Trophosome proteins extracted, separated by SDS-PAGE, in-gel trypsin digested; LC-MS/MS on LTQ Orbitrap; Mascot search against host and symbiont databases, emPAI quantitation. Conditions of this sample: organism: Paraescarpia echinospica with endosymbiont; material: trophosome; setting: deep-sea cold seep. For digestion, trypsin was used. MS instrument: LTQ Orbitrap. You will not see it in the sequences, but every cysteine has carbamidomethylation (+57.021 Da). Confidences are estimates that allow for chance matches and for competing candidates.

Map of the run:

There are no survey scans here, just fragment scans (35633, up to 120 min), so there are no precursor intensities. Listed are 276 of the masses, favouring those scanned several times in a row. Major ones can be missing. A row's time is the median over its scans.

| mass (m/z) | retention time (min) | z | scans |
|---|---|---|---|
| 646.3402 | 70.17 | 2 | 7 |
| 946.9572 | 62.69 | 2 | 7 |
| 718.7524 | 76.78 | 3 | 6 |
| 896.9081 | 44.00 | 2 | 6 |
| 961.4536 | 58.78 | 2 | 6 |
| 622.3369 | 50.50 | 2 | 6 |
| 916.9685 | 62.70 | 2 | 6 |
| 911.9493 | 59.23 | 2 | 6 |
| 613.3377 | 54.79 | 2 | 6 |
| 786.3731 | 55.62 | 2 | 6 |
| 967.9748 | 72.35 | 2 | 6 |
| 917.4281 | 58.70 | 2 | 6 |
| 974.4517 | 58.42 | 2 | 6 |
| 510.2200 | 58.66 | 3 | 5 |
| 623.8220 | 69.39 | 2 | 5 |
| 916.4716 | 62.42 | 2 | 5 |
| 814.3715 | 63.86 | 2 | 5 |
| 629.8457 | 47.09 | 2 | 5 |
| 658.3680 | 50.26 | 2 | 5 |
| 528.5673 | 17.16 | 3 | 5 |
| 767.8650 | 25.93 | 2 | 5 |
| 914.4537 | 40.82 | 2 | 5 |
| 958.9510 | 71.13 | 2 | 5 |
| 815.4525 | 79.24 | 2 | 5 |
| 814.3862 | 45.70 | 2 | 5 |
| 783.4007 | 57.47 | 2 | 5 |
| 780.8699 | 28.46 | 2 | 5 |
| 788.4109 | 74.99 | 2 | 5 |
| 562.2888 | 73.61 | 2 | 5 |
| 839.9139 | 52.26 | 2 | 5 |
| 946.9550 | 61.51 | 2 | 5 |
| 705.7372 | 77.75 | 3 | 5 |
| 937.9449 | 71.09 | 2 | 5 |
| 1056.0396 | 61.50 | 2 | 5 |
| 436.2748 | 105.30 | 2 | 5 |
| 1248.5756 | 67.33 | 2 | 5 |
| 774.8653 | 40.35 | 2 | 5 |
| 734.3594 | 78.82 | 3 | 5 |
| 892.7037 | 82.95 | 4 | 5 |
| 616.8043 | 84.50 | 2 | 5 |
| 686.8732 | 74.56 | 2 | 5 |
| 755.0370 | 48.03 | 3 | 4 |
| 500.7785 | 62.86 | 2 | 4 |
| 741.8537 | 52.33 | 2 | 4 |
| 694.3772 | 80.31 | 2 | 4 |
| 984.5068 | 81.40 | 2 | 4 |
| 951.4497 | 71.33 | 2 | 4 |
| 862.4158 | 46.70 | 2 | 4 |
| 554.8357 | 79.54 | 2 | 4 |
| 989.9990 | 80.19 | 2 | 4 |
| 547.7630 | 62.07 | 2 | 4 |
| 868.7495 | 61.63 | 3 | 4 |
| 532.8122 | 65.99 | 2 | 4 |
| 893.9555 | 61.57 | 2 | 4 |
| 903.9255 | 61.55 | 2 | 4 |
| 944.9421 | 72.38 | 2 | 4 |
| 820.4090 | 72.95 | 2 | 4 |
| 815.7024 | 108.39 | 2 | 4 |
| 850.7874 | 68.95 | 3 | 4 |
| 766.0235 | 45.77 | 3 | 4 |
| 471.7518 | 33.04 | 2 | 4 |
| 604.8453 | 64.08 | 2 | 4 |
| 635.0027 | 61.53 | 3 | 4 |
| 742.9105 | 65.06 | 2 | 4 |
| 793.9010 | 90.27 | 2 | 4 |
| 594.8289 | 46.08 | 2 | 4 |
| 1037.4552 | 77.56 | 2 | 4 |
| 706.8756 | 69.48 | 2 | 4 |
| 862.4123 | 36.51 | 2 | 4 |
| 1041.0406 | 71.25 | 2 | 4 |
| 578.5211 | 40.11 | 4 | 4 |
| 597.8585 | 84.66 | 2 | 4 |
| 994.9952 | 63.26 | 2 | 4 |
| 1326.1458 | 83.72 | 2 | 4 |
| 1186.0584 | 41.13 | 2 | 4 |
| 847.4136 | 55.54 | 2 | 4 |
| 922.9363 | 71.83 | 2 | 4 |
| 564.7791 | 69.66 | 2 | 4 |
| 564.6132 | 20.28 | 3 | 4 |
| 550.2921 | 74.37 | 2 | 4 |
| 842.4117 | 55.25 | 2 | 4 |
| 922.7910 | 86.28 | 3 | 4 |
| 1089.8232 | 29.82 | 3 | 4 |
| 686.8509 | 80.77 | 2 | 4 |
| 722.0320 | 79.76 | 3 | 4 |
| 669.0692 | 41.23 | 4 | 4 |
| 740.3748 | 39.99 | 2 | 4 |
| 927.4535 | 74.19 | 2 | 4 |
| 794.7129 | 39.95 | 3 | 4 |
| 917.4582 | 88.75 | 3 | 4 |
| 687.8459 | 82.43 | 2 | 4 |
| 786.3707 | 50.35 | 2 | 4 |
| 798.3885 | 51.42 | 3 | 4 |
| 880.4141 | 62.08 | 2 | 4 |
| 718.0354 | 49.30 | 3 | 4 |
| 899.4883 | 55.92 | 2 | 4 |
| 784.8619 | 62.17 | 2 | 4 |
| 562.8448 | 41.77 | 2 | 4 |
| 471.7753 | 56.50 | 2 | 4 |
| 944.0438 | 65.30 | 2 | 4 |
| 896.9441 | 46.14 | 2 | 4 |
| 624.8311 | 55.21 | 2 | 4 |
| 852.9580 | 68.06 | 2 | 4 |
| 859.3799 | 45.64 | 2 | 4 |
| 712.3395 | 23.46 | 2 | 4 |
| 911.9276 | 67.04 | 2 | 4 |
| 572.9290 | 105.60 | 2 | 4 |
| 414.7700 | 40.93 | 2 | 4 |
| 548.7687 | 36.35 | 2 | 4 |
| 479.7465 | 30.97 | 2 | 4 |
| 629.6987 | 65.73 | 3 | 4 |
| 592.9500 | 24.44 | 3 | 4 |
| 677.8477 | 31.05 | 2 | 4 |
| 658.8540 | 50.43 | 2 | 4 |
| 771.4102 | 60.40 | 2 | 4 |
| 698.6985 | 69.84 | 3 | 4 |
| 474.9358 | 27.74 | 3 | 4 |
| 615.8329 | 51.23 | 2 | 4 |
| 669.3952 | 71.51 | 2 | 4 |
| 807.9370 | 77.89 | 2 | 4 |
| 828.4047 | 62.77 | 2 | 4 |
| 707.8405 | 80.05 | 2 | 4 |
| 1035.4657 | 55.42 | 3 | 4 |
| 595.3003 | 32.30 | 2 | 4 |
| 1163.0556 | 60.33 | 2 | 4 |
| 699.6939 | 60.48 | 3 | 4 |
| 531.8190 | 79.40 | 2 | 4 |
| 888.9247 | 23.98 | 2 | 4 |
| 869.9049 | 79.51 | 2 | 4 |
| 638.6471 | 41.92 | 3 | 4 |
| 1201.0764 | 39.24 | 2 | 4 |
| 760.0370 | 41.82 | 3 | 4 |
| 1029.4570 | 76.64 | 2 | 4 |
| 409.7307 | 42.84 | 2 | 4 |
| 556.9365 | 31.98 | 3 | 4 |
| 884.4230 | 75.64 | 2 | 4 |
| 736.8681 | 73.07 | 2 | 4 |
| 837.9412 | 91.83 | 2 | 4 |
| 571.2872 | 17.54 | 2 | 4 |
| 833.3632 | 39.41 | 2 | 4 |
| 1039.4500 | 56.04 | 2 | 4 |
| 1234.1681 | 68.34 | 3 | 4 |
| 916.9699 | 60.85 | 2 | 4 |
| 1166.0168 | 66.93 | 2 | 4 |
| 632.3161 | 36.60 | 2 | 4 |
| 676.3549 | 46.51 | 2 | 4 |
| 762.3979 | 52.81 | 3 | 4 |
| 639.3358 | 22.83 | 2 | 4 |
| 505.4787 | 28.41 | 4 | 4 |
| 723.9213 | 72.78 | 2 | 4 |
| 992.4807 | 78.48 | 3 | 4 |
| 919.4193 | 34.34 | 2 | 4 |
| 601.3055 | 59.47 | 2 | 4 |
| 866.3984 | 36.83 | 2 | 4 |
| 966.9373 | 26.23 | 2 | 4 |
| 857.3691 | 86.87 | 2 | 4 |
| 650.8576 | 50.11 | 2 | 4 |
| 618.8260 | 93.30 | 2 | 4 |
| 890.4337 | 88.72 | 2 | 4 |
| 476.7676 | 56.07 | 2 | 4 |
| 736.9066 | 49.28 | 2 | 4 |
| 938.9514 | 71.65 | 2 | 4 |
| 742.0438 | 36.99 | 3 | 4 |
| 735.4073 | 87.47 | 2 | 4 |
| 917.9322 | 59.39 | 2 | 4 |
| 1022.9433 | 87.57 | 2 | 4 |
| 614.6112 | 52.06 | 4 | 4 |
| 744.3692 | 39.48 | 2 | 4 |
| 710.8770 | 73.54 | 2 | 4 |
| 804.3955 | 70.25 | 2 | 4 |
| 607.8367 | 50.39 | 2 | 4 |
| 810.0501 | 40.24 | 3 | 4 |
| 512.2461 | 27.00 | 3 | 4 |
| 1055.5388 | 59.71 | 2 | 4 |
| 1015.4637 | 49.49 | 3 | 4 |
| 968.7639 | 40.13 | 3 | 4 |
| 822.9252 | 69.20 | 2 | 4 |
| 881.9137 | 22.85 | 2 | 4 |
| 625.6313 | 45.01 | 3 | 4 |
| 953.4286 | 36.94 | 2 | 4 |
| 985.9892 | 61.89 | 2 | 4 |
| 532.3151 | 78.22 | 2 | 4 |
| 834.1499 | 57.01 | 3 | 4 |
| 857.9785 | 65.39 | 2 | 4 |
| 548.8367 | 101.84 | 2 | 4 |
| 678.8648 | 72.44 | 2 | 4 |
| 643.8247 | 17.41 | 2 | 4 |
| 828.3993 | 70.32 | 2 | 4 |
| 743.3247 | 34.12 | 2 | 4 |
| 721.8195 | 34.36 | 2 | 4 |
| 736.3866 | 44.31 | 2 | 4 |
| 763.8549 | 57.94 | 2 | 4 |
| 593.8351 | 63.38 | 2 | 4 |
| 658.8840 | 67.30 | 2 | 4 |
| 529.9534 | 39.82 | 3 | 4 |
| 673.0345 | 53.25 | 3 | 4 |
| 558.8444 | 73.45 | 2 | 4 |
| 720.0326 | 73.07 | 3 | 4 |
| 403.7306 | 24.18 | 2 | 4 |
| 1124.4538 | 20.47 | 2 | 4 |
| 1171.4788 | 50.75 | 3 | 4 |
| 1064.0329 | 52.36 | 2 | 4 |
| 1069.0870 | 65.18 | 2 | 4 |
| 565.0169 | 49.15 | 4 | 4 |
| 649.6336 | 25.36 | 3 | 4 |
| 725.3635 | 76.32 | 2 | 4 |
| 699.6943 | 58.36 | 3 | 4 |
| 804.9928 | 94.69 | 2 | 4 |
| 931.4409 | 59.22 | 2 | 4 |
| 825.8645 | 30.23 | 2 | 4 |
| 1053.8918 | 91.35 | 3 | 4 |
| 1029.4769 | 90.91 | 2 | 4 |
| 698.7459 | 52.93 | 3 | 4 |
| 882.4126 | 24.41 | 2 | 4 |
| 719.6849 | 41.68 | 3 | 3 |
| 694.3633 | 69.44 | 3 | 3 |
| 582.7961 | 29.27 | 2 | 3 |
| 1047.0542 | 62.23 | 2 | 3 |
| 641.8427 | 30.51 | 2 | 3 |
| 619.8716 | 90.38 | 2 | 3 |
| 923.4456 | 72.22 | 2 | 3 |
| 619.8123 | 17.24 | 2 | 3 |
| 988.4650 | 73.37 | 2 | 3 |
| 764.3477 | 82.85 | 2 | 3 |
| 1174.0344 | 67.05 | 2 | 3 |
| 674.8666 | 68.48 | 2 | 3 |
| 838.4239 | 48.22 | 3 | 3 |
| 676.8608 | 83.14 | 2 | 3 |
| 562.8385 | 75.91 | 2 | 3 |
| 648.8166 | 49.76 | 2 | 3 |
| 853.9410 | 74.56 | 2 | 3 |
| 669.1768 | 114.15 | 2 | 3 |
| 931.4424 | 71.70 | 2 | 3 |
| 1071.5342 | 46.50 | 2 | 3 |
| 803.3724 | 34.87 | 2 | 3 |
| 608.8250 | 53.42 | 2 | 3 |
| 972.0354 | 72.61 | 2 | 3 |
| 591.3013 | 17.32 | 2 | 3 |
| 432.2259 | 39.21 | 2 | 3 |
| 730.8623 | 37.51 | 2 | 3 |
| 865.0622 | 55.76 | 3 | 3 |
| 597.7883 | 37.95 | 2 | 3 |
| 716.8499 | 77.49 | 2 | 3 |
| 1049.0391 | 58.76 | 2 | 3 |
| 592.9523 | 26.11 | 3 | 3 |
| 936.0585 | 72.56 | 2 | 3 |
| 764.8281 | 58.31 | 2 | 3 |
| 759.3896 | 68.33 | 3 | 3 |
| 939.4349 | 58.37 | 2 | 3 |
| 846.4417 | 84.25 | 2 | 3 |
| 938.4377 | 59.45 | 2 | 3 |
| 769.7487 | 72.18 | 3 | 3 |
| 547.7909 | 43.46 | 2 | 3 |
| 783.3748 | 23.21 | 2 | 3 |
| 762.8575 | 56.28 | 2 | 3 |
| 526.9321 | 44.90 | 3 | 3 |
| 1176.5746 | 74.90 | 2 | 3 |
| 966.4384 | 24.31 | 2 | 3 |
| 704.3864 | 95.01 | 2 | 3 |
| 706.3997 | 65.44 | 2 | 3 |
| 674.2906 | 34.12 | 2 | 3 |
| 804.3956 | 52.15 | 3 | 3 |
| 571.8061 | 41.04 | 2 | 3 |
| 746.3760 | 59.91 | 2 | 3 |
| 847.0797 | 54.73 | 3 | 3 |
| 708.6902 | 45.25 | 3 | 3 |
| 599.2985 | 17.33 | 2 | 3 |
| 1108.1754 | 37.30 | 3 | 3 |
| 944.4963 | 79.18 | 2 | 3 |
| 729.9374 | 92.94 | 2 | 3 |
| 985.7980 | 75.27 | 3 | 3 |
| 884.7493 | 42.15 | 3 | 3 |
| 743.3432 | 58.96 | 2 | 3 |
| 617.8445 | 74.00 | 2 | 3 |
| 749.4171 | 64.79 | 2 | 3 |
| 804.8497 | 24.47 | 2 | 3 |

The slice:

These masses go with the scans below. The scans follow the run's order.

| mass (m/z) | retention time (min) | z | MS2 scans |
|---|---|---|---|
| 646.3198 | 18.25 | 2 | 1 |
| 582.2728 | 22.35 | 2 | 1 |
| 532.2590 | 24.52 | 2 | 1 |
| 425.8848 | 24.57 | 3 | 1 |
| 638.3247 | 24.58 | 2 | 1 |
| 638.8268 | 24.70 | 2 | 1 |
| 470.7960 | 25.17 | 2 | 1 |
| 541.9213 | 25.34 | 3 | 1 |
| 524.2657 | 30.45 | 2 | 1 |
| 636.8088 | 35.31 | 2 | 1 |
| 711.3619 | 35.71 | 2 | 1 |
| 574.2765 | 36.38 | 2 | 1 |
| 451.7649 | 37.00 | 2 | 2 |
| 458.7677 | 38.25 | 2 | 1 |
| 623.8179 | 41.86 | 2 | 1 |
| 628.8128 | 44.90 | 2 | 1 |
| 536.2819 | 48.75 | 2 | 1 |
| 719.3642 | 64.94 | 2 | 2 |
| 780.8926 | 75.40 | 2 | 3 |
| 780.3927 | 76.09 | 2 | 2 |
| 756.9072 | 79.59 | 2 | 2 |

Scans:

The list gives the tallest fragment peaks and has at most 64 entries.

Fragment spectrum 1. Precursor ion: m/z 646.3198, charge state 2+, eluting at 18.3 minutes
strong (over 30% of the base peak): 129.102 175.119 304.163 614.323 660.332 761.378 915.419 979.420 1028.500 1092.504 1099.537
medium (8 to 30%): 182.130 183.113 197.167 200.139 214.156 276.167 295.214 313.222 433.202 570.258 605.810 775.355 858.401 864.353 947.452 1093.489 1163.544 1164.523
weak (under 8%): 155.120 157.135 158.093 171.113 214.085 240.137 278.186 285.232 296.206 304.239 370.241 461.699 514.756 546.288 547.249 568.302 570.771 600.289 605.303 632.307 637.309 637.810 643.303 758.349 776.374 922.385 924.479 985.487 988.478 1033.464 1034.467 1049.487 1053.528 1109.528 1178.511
Match: KALGM[Oxidation]DNIEER
Reliability: 99%
Peak assignments:
y1: 175.12
y2: 304.16
y3: 433.20
y4: 546.29
y5: 660.33
y6: 775.36
y7: 922.39
y7(2+): 461.70
y8: 979.42
y9: 1092.50
y10: 1163.54
b2: 200.14
b3: 313.22
b4: 370.24
b6: 632.31
b9: 988.48
y1-17: 158.09
y5-17: 643.30
y7-64: 858.40
y8-64: 915.42
y9-64: 1028.50
y10-64: 1099.54
b2-18: 182.13
b2-17: 183.11
b3-18: 295.21
b9-64: 924.48
a3: 285.23
p-64(2+): 614.32
p-18(2+): 637.31
p-17(2+): 637.81

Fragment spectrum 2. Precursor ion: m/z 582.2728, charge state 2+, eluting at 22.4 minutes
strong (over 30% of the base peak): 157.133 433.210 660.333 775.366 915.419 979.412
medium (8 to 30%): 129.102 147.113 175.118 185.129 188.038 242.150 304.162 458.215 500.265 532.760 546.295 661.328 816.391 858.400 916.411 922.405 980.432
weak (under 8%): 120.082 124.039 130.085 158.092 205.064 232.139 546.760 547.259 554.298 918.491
Compared with scan 1, this peptide measures about 128.09 Da lighter. Shared peaks include that scan's y1, y2, y3, y4, y5, y6, y7 and y8. Moved by the same mass: scan 1's b3 to 185.13 (b2 here), b4 to 242.15 (b3 here).
Match: ALGM[Oxidation]DNIEER
Reliability: 99%
Peak assignments:
y1: 175.12
y2: 304.16
y3: 433.21
y4: 546.30
y5: 660.33
y6: 775.37
y7: 922.41
y8: 979.41
y9(2+): 546.76
b2: 185.13
b3: 242.15
y1-17: 158.09
y7-64: 858.40
y8-64: 915.42
a2: 157.13
internal GM[Oxidation]: 205.06
y9(2+) iso1: 547.26

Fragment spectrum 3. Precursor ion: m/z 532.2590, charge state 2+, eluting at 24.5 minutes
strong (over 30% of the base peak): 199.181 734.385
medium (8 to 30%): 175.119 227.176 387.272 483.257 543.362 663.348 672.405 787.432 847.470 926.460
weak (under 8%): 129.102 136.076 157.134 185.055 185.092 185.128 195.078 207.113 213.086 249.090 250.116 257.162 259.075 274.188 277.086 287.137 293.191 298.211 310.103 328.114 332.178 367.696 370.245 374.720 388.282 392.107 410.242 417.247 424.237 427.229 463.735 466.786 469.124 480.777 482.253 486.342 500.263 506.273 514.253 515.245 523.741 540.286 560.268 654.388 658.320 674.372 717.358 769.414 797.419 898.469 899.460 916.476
Match: M[Oxidation]EDEGVLVR
Reliability: 99%
Peak assignments:
y1: 175.12
y2: 274.19
y3: 387.27
y4: 486.34
y5: 543.36
y6: 672.41
y7: 787.43
y8: 916.48
b2: 277.09
y2-17: 257.16
y3-17: 370.25
y6-18: 654.39
y7-18: 769.41
y8-18: 898.47
b2-64: 213.09
b2-18: 259.08
b3-64: 328.11
a2: 249.09
p-64(2+): 500.26
p-17(2+): 523.74

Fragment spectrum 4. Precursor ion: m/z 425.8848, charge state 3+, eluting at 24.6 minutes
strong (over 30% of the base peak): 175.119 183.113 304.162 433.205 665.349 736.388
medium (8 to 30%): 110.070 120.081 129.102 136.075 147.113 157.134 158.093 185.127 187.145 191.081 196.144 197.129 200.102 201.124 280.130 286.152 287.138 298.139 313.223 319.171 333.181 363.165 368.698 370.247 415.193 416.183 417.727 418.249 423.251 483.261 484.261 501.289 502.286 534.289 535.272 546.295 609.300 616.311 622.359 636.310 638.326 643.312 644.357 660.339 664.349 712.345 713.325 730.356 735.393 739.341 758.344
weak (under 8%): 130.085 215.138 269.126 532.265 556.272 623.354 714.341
Relative to scan 1, the neutral mass is about 15.99 Da lighter. The peaks in common include that scan's b3, b4, y1, y2, y3, y4 and y5. Moved by the same mass: scan 1's b6 to 616.31.
Match: KALGMDNIEER
Reliability: 99%
Peak assignments:
y1: 175.12
y2: 304.16
y3: 433.21
y4: 546.30
y5: 660.34
b3: 313.22
b4: 370.25
b5: 501.29
b6: 616.31
b7: 730.36
y1-17: 158.09
y2-18: 286.15
y2-17: 287.14
y3-18: 415.19
y3-17: 416.18
y5-17: 643.31
y6-17: 758.34
b2-17: 183.11
b5-17: 484.26
b7-18: 712.35
b7-17: 713.33
p(2+): 638.33
internal AL-28: 157.13
internal AL: 185.13

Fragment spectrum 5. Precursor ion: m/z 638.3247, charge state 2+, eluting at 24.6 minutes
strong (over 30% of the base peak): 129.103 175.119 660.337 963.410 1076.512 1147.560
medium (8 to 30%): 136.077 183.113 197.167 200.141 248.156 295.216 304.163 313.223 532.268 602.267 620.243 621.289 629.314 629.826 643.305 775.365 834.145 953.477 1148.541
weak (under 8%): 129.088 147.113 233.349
Same neutral mass as scan 4, in a different charge state and at about the same time. Shared peaks include scan 4's b3, y1, y2 and y5.
Match: KALGMDNIEER
Reliability: 99%
Peak assignments:
y1: 175.12
y2: 304.16
y5: 660.34
y6: 775.37
y8: 963.41
y9: 1076.51
y10: 1147.56
b2: 200.14
b3: 313.22
y5-17: 643.31
b2-17: 183.11
b3-18: 295.22
p-18(2+): 629.31

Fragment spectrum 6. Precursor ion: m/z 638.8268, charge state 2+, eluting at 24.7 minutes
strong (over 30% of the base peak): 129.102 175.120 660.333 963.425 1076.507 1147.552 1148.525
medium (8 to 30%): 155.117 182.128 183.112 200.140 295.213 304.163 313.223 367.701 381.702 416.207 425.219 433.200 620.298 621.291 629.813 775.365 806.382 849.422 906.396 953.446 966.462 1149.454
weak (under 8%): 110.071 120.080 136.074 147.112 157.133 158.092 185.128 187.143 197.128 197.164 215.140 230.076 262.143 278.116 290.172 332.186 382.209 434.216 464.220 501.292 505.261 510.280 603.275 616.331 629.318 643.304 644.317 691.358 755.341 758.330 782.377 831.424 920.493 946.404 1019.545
Match: KALGMDNIEER as its M+1 isotope
Reliability: 99%
Peak assignments:
y1: 175.12
y2: 304.16
y3: 433.20
y5: 660.33
y6: 775.37
y7: 906.40
y8: 963.43
y9: 1076.51
y10: 1147.55
b2: 200.14
b3: 313.22
b5: 501.29
y1-17: 158.09
y5-17: 643.30
y6-17: 758.33
y8-17: 946.40
b2-18: 182.13
b2-17: 183.11
b3-18: 295.21
p-18(2+): 629.32
p-17(2+): 629.81
internal AL-28: 157.13
internal AL: 185.13
internal DN: 230.08

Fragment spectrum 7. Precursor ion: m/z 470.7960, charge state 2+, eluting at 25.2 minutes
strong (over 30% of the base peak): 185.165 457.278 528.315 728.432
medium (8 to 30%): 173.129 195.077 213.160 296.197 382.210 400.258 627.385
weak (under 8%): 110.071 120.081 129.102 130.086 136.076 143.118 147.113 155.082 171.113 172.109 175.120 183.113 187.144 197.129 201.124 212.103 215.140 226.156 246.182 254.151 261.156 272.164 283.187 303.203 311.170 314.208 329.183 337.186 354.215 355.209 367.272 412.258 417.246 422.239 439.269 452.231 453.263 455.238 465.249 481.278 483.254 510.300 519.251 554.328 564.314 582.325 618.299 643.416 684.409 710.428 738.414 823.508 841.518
Match: VITVAGPGVK
Reliability: 99%
Peak assignments:
y1: 147.11
y2: 246.18
y3: 303.20
y4: 400.26
y5: 457.28
y6: 528.32
y7: 627.39
y8: 728.43
y9: 841.52
b2: 213.16
b3: 314.21
y1-18: 129.10
y1-17: 130.09
y8-18: 710.43
y9-18: 823.51
y9-18(2+): 412.26
b3-18: 296.20
a2: 185.17
internal VA-28: 143.12
internal GP: 155.08
internal VA: 171.11
internal TV-28: 173.13
internal TV-18: 183.11
internal IT-28: 187.14
internal IT-18: 197.13
internal TV: 201.12
internal GPG: 212.10
internal IT: 215.14
internal PGV: 254.15
internal GPGV: 311.17
internal TVAG: 329.18

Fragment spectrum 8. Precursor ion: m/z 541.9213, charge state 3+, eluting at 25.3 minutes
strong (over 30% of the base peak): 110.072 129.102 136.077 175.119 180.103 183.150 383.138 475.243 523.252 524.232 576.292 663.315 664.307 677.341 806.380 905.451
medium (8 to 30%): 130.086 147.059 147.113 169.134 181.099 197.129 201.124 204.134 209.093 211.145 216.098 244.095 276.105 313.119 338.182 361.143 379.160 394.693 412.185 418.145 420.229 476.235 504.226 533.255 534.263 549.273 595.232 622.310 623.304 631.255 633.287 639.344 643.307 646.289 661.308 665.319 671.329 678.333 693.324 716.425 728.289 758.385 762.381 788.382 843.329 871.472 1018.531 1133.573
Match: TNM[Oxidation]QDLVETTHYR
Reliability: 99%
Peak assignments:
y1: 175.12
y2: 338.18
y3: 475.24
y4: 576.29
y5: 677.34
y6: 806.38
y7: 905.45
y8: 1018.53
y9: 1133.57
b2: 216.10
y6-18: 788.38
y6-18(2+): 394.69
y10-18(2+): 622.31
immonium H: 110.07
immonium Y: 136.08

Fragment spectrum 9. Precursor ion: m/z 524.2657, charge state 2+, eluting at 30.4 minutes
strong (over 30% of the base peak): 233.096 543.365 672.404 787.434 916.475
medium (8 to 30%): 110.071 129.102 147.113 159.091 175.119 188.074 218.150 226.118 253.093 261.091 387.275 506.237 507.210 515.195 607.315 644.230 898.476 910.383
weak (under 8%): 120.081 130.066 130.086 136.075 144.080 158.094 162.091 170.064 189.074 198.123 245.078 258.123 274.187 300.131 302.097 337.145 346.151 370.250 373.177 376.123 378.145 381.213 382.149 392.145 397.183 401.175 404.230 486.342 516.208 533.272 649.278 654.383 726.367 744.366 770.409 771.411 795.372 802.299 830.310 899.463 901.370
Against scan 3, the neutral mass is about 15.99 Da lighter. Recurring here: that scan's y1, y2, y3, y4, y5, y6, y7 and y8.
Match: MEDEGVLVR
Reliability: 90%
Peak assignments:
y1: 175.12
y2: 274.19
y3: 387.28
y4: 486.34
y5: 543.37
y6: 672.40
y7: 787.43
y8: 916.48
b2: 261.09
b3: 376.12
y1-17: 158.09
y3-17: 370.25
y7-17: 770.41
y8-18: 898.48
a2: 233.10
internal ED: 245.08
internal DEG: 302.10

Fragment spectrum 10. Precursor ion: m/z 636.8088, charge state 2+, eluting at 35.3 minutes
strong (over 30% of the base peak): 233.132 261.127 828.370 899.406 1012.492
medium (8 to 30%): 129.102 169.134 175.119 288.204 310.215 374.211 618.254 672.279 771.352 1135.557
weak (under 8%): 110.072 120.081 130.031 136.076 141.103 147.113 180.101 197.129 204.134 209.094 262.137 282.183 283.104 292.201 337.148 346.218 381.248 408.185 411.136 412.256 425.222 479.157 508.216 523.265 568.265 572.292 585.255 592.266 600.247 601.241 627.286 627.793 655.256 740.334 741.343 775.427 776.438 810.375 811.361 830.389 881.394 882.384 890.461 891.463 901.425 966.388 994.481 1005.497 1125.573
Match: M[Oxidation]IIAGVSCYSR
Reliability: 99%
Peak assignments:
y1: 175.12
y3: 425.22
y5: 672.28
y6: 771.35
y7: 828.37
y8: 899.41
y9: 1012.49
y10: 1125.57
b2: 261.13
b3: 374.21
y3-17: 408.19
y5-17: 655.26
y8-18: 881.39
y8-17: 882.38
y9-18: 994.48
b2-64: 197.13
b3-64: 310.22
b4-64: 381.25
b8-18: 830.39
a2: 233.13
a3: 346.22
internal SCY: 411.14
immonium Y: 136.08

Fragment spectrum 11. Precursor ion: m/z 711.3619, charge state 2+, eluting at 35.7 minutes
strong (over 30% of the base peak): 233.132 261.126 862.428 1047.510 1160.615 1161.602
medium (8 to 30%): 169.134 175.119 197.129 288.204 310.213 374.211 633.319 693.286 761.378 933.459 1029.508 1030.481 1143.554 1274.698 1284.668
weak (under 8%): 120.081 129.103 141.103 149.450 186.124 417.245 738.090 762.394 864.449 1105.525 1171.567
Match: M[Oxidation]LINATQSEELR as its M+1 isotope
Reliability: 99%
Peak assignments:
y1: 175.12
y2: 288.20
y3: 417.25
y5: 633.32
y6: 761.38
y7: 862.43
y8: 933.46
y9: 1047.51
b2: 261.13
b3: 374.21
y9-17: 1030.48
y10-17: 1143.55
b2-64: 197.13
b3-64: 310.21
a2: 233.13

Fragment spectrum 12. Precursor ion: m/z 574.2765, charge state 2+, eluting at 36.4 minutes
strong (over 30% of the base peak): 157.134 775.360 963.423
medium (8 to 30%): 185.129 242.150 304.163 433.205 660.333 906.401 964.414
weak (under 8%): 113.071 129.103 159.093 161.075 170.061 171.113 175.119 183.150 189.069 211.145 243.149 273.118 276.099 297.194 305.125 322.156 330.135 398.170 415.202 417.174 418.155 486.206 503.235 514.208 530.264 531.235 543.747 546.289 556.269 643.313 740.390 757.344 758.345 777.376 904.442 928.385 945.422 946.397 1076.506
Relative to scan 2, this peptide measures about 15.99 Da lighter. Recurring here: scan 2's b2, b3, y1, y2, y3, y4, y5 and y6. Moved by the same mass: that scan's y7 to 906.40, y8 to 963.42.
Match: ALGMDNIEER
Reliability: 99%
Peak assignments:
y1: 175.12
y2: 304.16
y3: 433.21
y4: 546.29
y5: 660.33
y6: 775.36
y7: 906.40
y8: 963.42
y9: 1076.51
b2: 185.13
b3: 242.15
y5-17(2+): 322.16
y6-18: 757.34
y8-17: 946.40
a2: 157.13
internal GM-28: 161.08
internal LG: 171.11
internal GM: 189.07

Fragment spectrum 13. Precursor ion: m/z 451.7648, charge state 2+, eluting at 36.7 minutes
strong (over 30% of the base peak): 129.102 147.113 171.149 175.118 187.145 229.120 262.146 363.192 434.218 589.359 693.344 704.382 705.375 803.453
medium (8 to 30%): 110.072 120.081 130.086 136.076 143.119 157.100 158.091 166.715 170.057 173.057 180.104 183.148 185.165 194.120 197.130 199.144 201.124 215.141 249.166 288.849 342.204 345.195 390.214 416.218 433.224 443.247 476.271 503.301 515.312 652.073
Match: VVDLLTDK
Reliability: 99%
Peak assignments:
y1: 147.11
y3: 363.19
y4: 476.27
y5: 589.36
y6: 704.38
y7: 803.45
b2: 199.14
y1-18: 129.10
y1-17: 130.09
a2: 171.15
p-17(2+): 443.25
internal DLL: 342.20

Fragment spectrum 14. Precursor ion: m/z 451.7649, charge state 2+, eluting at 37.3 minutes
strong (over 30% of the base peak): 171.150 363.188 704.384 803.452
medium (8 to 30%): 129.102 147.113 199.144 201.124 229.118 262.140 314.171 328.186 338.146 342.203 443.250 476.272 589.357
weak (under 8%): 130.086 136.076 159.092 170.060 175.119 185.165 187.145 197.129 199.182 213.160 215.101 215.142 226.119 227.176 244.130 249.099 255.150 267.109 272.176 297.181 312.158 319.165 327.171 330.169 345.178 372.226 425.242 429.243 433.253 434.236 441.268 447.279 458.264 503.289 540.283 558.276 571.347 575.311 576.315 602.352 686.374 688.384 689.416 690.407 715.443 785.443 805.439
Same precursor as scan 13. The peaks in common include scan 13's b2, y1, y3, y4, y5, y6 and y7.
Match: VVDLLTDK
Reliability: 99%
Peak assignments:
y1: 147.11
y2: 262.14
y3: 363.19
y4: 476.27
y5: 589.36
y6: 704.38
y7: 803.45
b2: 199.14
b3: 314.17
y1-18: 129.10
y1-17: 130.09
y2-18: 244.13
y3-18: 345.18
y4-18: 458.26
y5-18: 571.35
y6-18: 686.37
y7-18: 785.44
a2: 171.15
p-17(2+): 443.25
internal LL-28: 199.18
internal DL-28: 201.12
internal VD: 215.10
internal LL: 227.18
internal DL: 229.12
internal LTD-18: 312.16
internal VDL: 328.19
internal LTD: 330.17
internal DLL: 342.20

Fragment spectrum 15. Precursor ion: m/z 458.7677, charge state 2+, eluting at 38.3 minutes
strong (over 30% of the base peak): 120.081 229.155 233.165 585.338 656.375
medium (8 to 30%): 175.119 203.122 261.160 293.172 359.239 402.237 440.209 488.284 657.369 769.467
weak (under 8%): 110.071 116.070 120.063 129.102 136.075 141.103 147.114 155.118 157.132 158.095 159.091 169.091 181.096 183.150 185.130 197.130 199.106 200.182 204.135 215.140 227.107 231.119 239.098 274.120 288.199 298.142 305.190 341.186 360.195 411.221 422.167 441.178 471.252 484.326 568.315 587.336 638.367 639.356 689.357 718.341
Match: FLAPEAIR
Reliability: 99%
Peak assignments:
y1: 175.12
y3: 359.24
y4: 488.28
y5: 585.34
y5(2+): 293.17
y6: 656.38
y7: 769.47
b2: 261.16
y1-17: 158.10
y4-17: 471.25
y5-17: 568.32
y6-18: 638.37
a2: 233.17
internal LA-28: 157.13
internal LA: 185.13
internal APE: 298.14
immonium F: 120.08

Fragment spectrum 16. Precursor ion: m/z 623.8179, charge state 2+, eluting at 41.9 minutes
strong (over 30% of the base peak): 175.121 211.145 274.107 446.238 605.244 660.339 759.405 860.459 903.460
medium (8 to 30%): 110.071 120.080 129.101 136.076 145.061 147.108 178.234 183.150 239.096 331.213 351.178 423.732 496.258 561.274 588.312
Match: SGELTVVDDVGR
Reliability: 99%
Peak assignments:
y1: 175.12
y3: 331.21
y4: 446.24
y5: 561.27
y6: 660.34
y7: 759.41
y8: 860.46
b2: 145.06
b3: 274.11

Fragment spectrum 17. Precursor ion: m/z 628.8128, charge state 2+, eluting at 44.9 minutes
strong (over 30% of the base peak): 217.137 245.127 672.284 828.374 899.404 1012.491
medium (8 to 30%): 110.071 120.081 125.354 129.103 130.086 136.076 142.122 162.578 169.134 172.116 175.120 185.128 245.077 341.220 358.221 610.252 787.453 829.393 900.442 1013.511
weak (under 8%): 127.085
Compared with scan 10, this peptide measures about 15.99 Da lighter. Recurring here: scan 10's y1, y5, y7, y8 and y9. Moved by the same mass: scan 10's b2 to 245.13, b3 to 358.22.
Match: MIIAGVSCYSR
Reliability: 99%
Peak assignments:
y1: 175.12
y5: 672.28
y7: 828.37
y8: 899.40
y9: 1012.49
b2: 245.13
b3: 358.22
a2: 217.14
internal IA: 185.13
internal IAGV: 341.22
immonium Y: 136.08

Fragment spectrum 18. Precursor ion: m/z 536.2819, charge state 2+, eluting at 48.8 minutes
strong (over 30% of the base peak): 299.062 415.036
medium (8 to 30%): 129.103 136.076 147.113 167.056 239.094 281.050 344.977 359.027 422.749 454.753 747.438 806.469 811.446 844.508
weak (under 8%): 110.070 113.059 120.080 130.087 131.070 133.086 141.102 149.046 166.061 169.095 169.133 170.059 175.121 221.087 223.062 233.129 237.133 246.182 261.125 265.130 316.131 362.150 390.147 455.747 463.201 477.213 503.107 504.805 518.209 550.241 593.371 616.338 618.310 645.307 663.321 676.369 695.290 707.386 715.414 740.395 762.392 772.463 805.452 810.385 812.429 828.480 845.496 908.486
Match: YPAM[Oxidation]FSLVK
Reliability: 99%
Peak assignments:
y1: 147.11
y2: 246.18
y5: 593.37
y6: 740.40
y7: 811.45
y8: 908.49
y8(2+): 454.75
b2: 261.13
y1-18: 129.10
y1-17: 130.09
y7-64: 747.44
y8-64(2+): 422.75
b6-18: 695.29
a2: 233.13
internal PAM[Oxidation]: 316.13
internal PAM[Oxidation]F: 463.20
internal PAM[Oxidation]FSL: 663.32
immonium F: 120.08
immonium Y: 136.08

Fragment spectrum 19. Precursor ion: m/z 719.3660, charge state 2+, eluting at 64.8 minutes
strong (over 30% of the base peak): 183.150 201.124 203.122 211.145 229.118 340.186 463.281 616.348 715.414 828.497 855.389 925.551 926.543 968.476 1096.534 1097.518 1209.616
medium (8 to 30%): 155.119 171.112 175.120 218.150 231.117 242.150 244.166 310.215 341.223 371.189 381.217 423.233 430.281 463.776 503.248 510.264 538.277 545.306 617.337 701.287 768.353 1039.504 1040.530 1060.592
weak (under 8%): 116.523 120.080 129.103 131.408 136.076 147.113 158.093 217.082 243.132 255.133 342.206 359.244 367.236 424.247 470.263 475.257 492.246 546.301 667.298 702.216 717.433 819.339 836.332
Match: VELGALSTEDFTR
Reliability: 99%
Peak assignments:
y1: 175.12
y3: 423.23
y5: 667.30
y6: 768.35
y7: 855.39
y8: 968.48
y9: 1039.50
y10: 1096.53
y11: 1209.62
b2: 229.12
b3: 342.21
b5: 470.26
y1-17: 158.09
b4-18: 381.22
a2: 201.12
internal LGA: 242.15
immonium F: 120.08

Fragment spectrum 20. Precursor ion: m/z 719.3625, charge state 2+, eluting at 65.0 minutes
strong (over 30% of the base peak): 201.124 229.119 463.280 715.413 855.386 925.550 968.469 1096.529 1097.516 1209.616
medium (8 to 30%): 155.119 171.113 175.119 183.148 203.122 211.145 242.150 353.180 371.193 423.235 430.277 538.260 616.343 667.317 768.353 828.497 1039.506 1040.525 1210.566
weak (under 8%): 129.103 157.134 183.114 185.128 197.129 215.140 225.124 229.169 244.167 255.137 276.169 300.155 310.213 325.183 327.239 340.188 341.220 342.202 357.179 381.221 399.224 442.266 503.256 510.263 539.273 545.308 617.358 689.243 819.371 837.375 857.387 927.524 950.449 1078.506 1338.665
Same precursor as scan 19 and at about the same time. The peaks in common include scan 19's y1, y3, y6, y7, y8, y9, y10 and y11.
Match: VELGALSTEDFTR
Reliability: 90%
Peak assignments:
y1: 175.12
y2: 276.17
y3: 423.24
y4: 538.26
y6: 768.35
y7: 855.39
y8: 968.47
y9: 1039.51
y10: 1096.53
y11: 1209.62
y12: 1338.67
b2: 229.12
b3: 342.20
b4: 399.22
y7-18: 837.38
a2: 201.12
internal AL-28: 157.13
internal LG: 171.11
internal AL: 185.13
internal LGA: 242.15
internal ELG: 300.16
internal ELGA: 371.19

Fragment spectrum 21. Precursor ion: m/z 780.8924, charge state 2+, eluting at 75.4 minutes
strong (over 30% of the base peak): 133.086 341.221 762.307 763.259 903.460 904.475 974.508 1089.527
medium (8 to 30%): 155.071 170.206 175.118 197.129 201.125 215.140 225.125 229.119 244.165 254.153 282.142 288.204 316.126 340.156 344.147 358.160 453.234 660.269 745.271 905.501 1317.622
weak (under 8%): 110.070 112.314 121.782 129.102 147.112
Match: ELDLDAPGNAFELR as its M+1 isotope
Reliability: 99%
Peak assignments:
y1: 175.12
y2: 288.20
y8: 903.46
y9: 974.51
y10: 1089.53
y12: 1317.62
b3: 358.16
b2-18: 225.13
b3-18: 340.16
b4-18: 453.23
a2: 215.14
internal LD-28: 201.13
internal LD: 229.12
internal DLD: 344.15

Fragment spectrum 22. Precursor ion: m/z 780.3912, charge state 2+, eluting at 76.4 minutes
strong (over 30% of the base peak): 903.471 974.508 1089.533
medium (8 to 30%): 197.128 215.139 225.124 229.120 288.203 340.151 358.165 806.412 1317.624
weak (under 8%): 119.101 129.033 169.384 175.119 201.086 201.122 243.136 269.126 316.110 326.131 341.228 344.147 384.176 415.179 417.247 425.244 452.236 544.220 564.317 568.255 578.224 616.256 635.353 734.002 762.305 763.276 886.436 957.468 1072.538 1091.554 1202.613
Match: ELDLDAPGNAFELR
Reliability: 99%
Peak assignments:
y1: 175.12
y2: 288.20
y3: 417.25
y4: 564.32
y5: 635.35
y7: 806.41
y8: 903.47
y8(2+): 452.24
y9: 974.51
y10: 1089.53
y11: 1202.61
y12: 1317.62
b2: 243.14
b3: 358.17
y8-17: 886.44
y9-17: 957.47
b2-18: 225.12
b3-18: 340.15
b5-18: 568.26
a2: 215.14
internal LD-28: 201.12
internal LD: 229.12
internal PGN: 269.13
internal DLD: 344.15

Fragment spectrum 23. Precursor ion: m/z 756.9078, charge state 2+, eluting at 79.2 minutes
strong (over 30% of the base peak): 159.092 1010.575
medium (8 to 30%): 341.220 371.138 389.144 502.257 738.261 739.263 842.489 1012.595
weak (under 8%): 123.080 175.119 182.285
Match: SDWLPANLLQAQR as its M+1 isotope
Reliability: 90%
Peak assignments:
y1: 175.12
y7: 842.49
y9: 1010.58
b3: 389.14
b3-18: 371.14
internal NLL: 341.22
immonium W: 159.09

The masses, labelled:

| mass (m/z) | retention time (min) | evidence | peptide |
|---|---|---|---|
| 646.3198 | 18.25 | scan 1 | KALGM[Oxidation]DNIEER |
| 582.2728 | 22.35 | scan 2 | ALGM[Oxidation]DNIEER |
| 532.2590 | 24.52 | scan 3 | M[Oxidation]EDEGVLVR |
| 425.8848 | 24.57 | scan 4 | KALGMDNIEER |
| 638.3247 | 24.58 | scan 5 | KALGMDNIEER |
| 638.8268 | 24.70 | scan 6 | KALGMDNIEER as its M+1 isotope |
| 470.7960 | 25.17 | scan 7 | VITVAGPGVK |
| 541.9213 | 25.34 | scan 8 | TNM[Oxidation]QDLVETTHYR |
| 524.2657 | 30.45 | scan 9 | MEDEGVLVR |
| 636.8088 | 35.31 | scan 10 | M[Oxidation]IIAGVSCYSR |
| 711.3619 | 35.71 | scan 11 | M[Oxidation]LINATQSEELR as its M+1 isotope |
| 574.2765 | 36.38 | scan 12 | ALGMDNIEER |
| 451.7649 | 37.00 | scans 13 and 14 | VVDLLTDK |
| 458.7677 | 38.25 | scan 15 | FLAPEAIR |
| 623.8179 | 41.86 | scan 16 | SGELTVVDDVGR |
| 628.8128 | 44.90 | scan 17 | MIIAGVSCYSR |
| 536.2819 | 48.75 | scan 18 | YPAM[Oxidation]FSLVK |
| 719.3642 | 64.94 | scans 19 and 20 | VELGALSTEDFTR |
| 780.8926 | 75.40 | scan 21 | ELDLDAPGNAFELR as its M+1 isotope |
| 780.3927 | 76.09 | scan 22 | ELDLDAPGNAFELR |
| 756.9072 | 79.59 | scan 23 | SDWLPANLLQAQR as its M+1 isotope |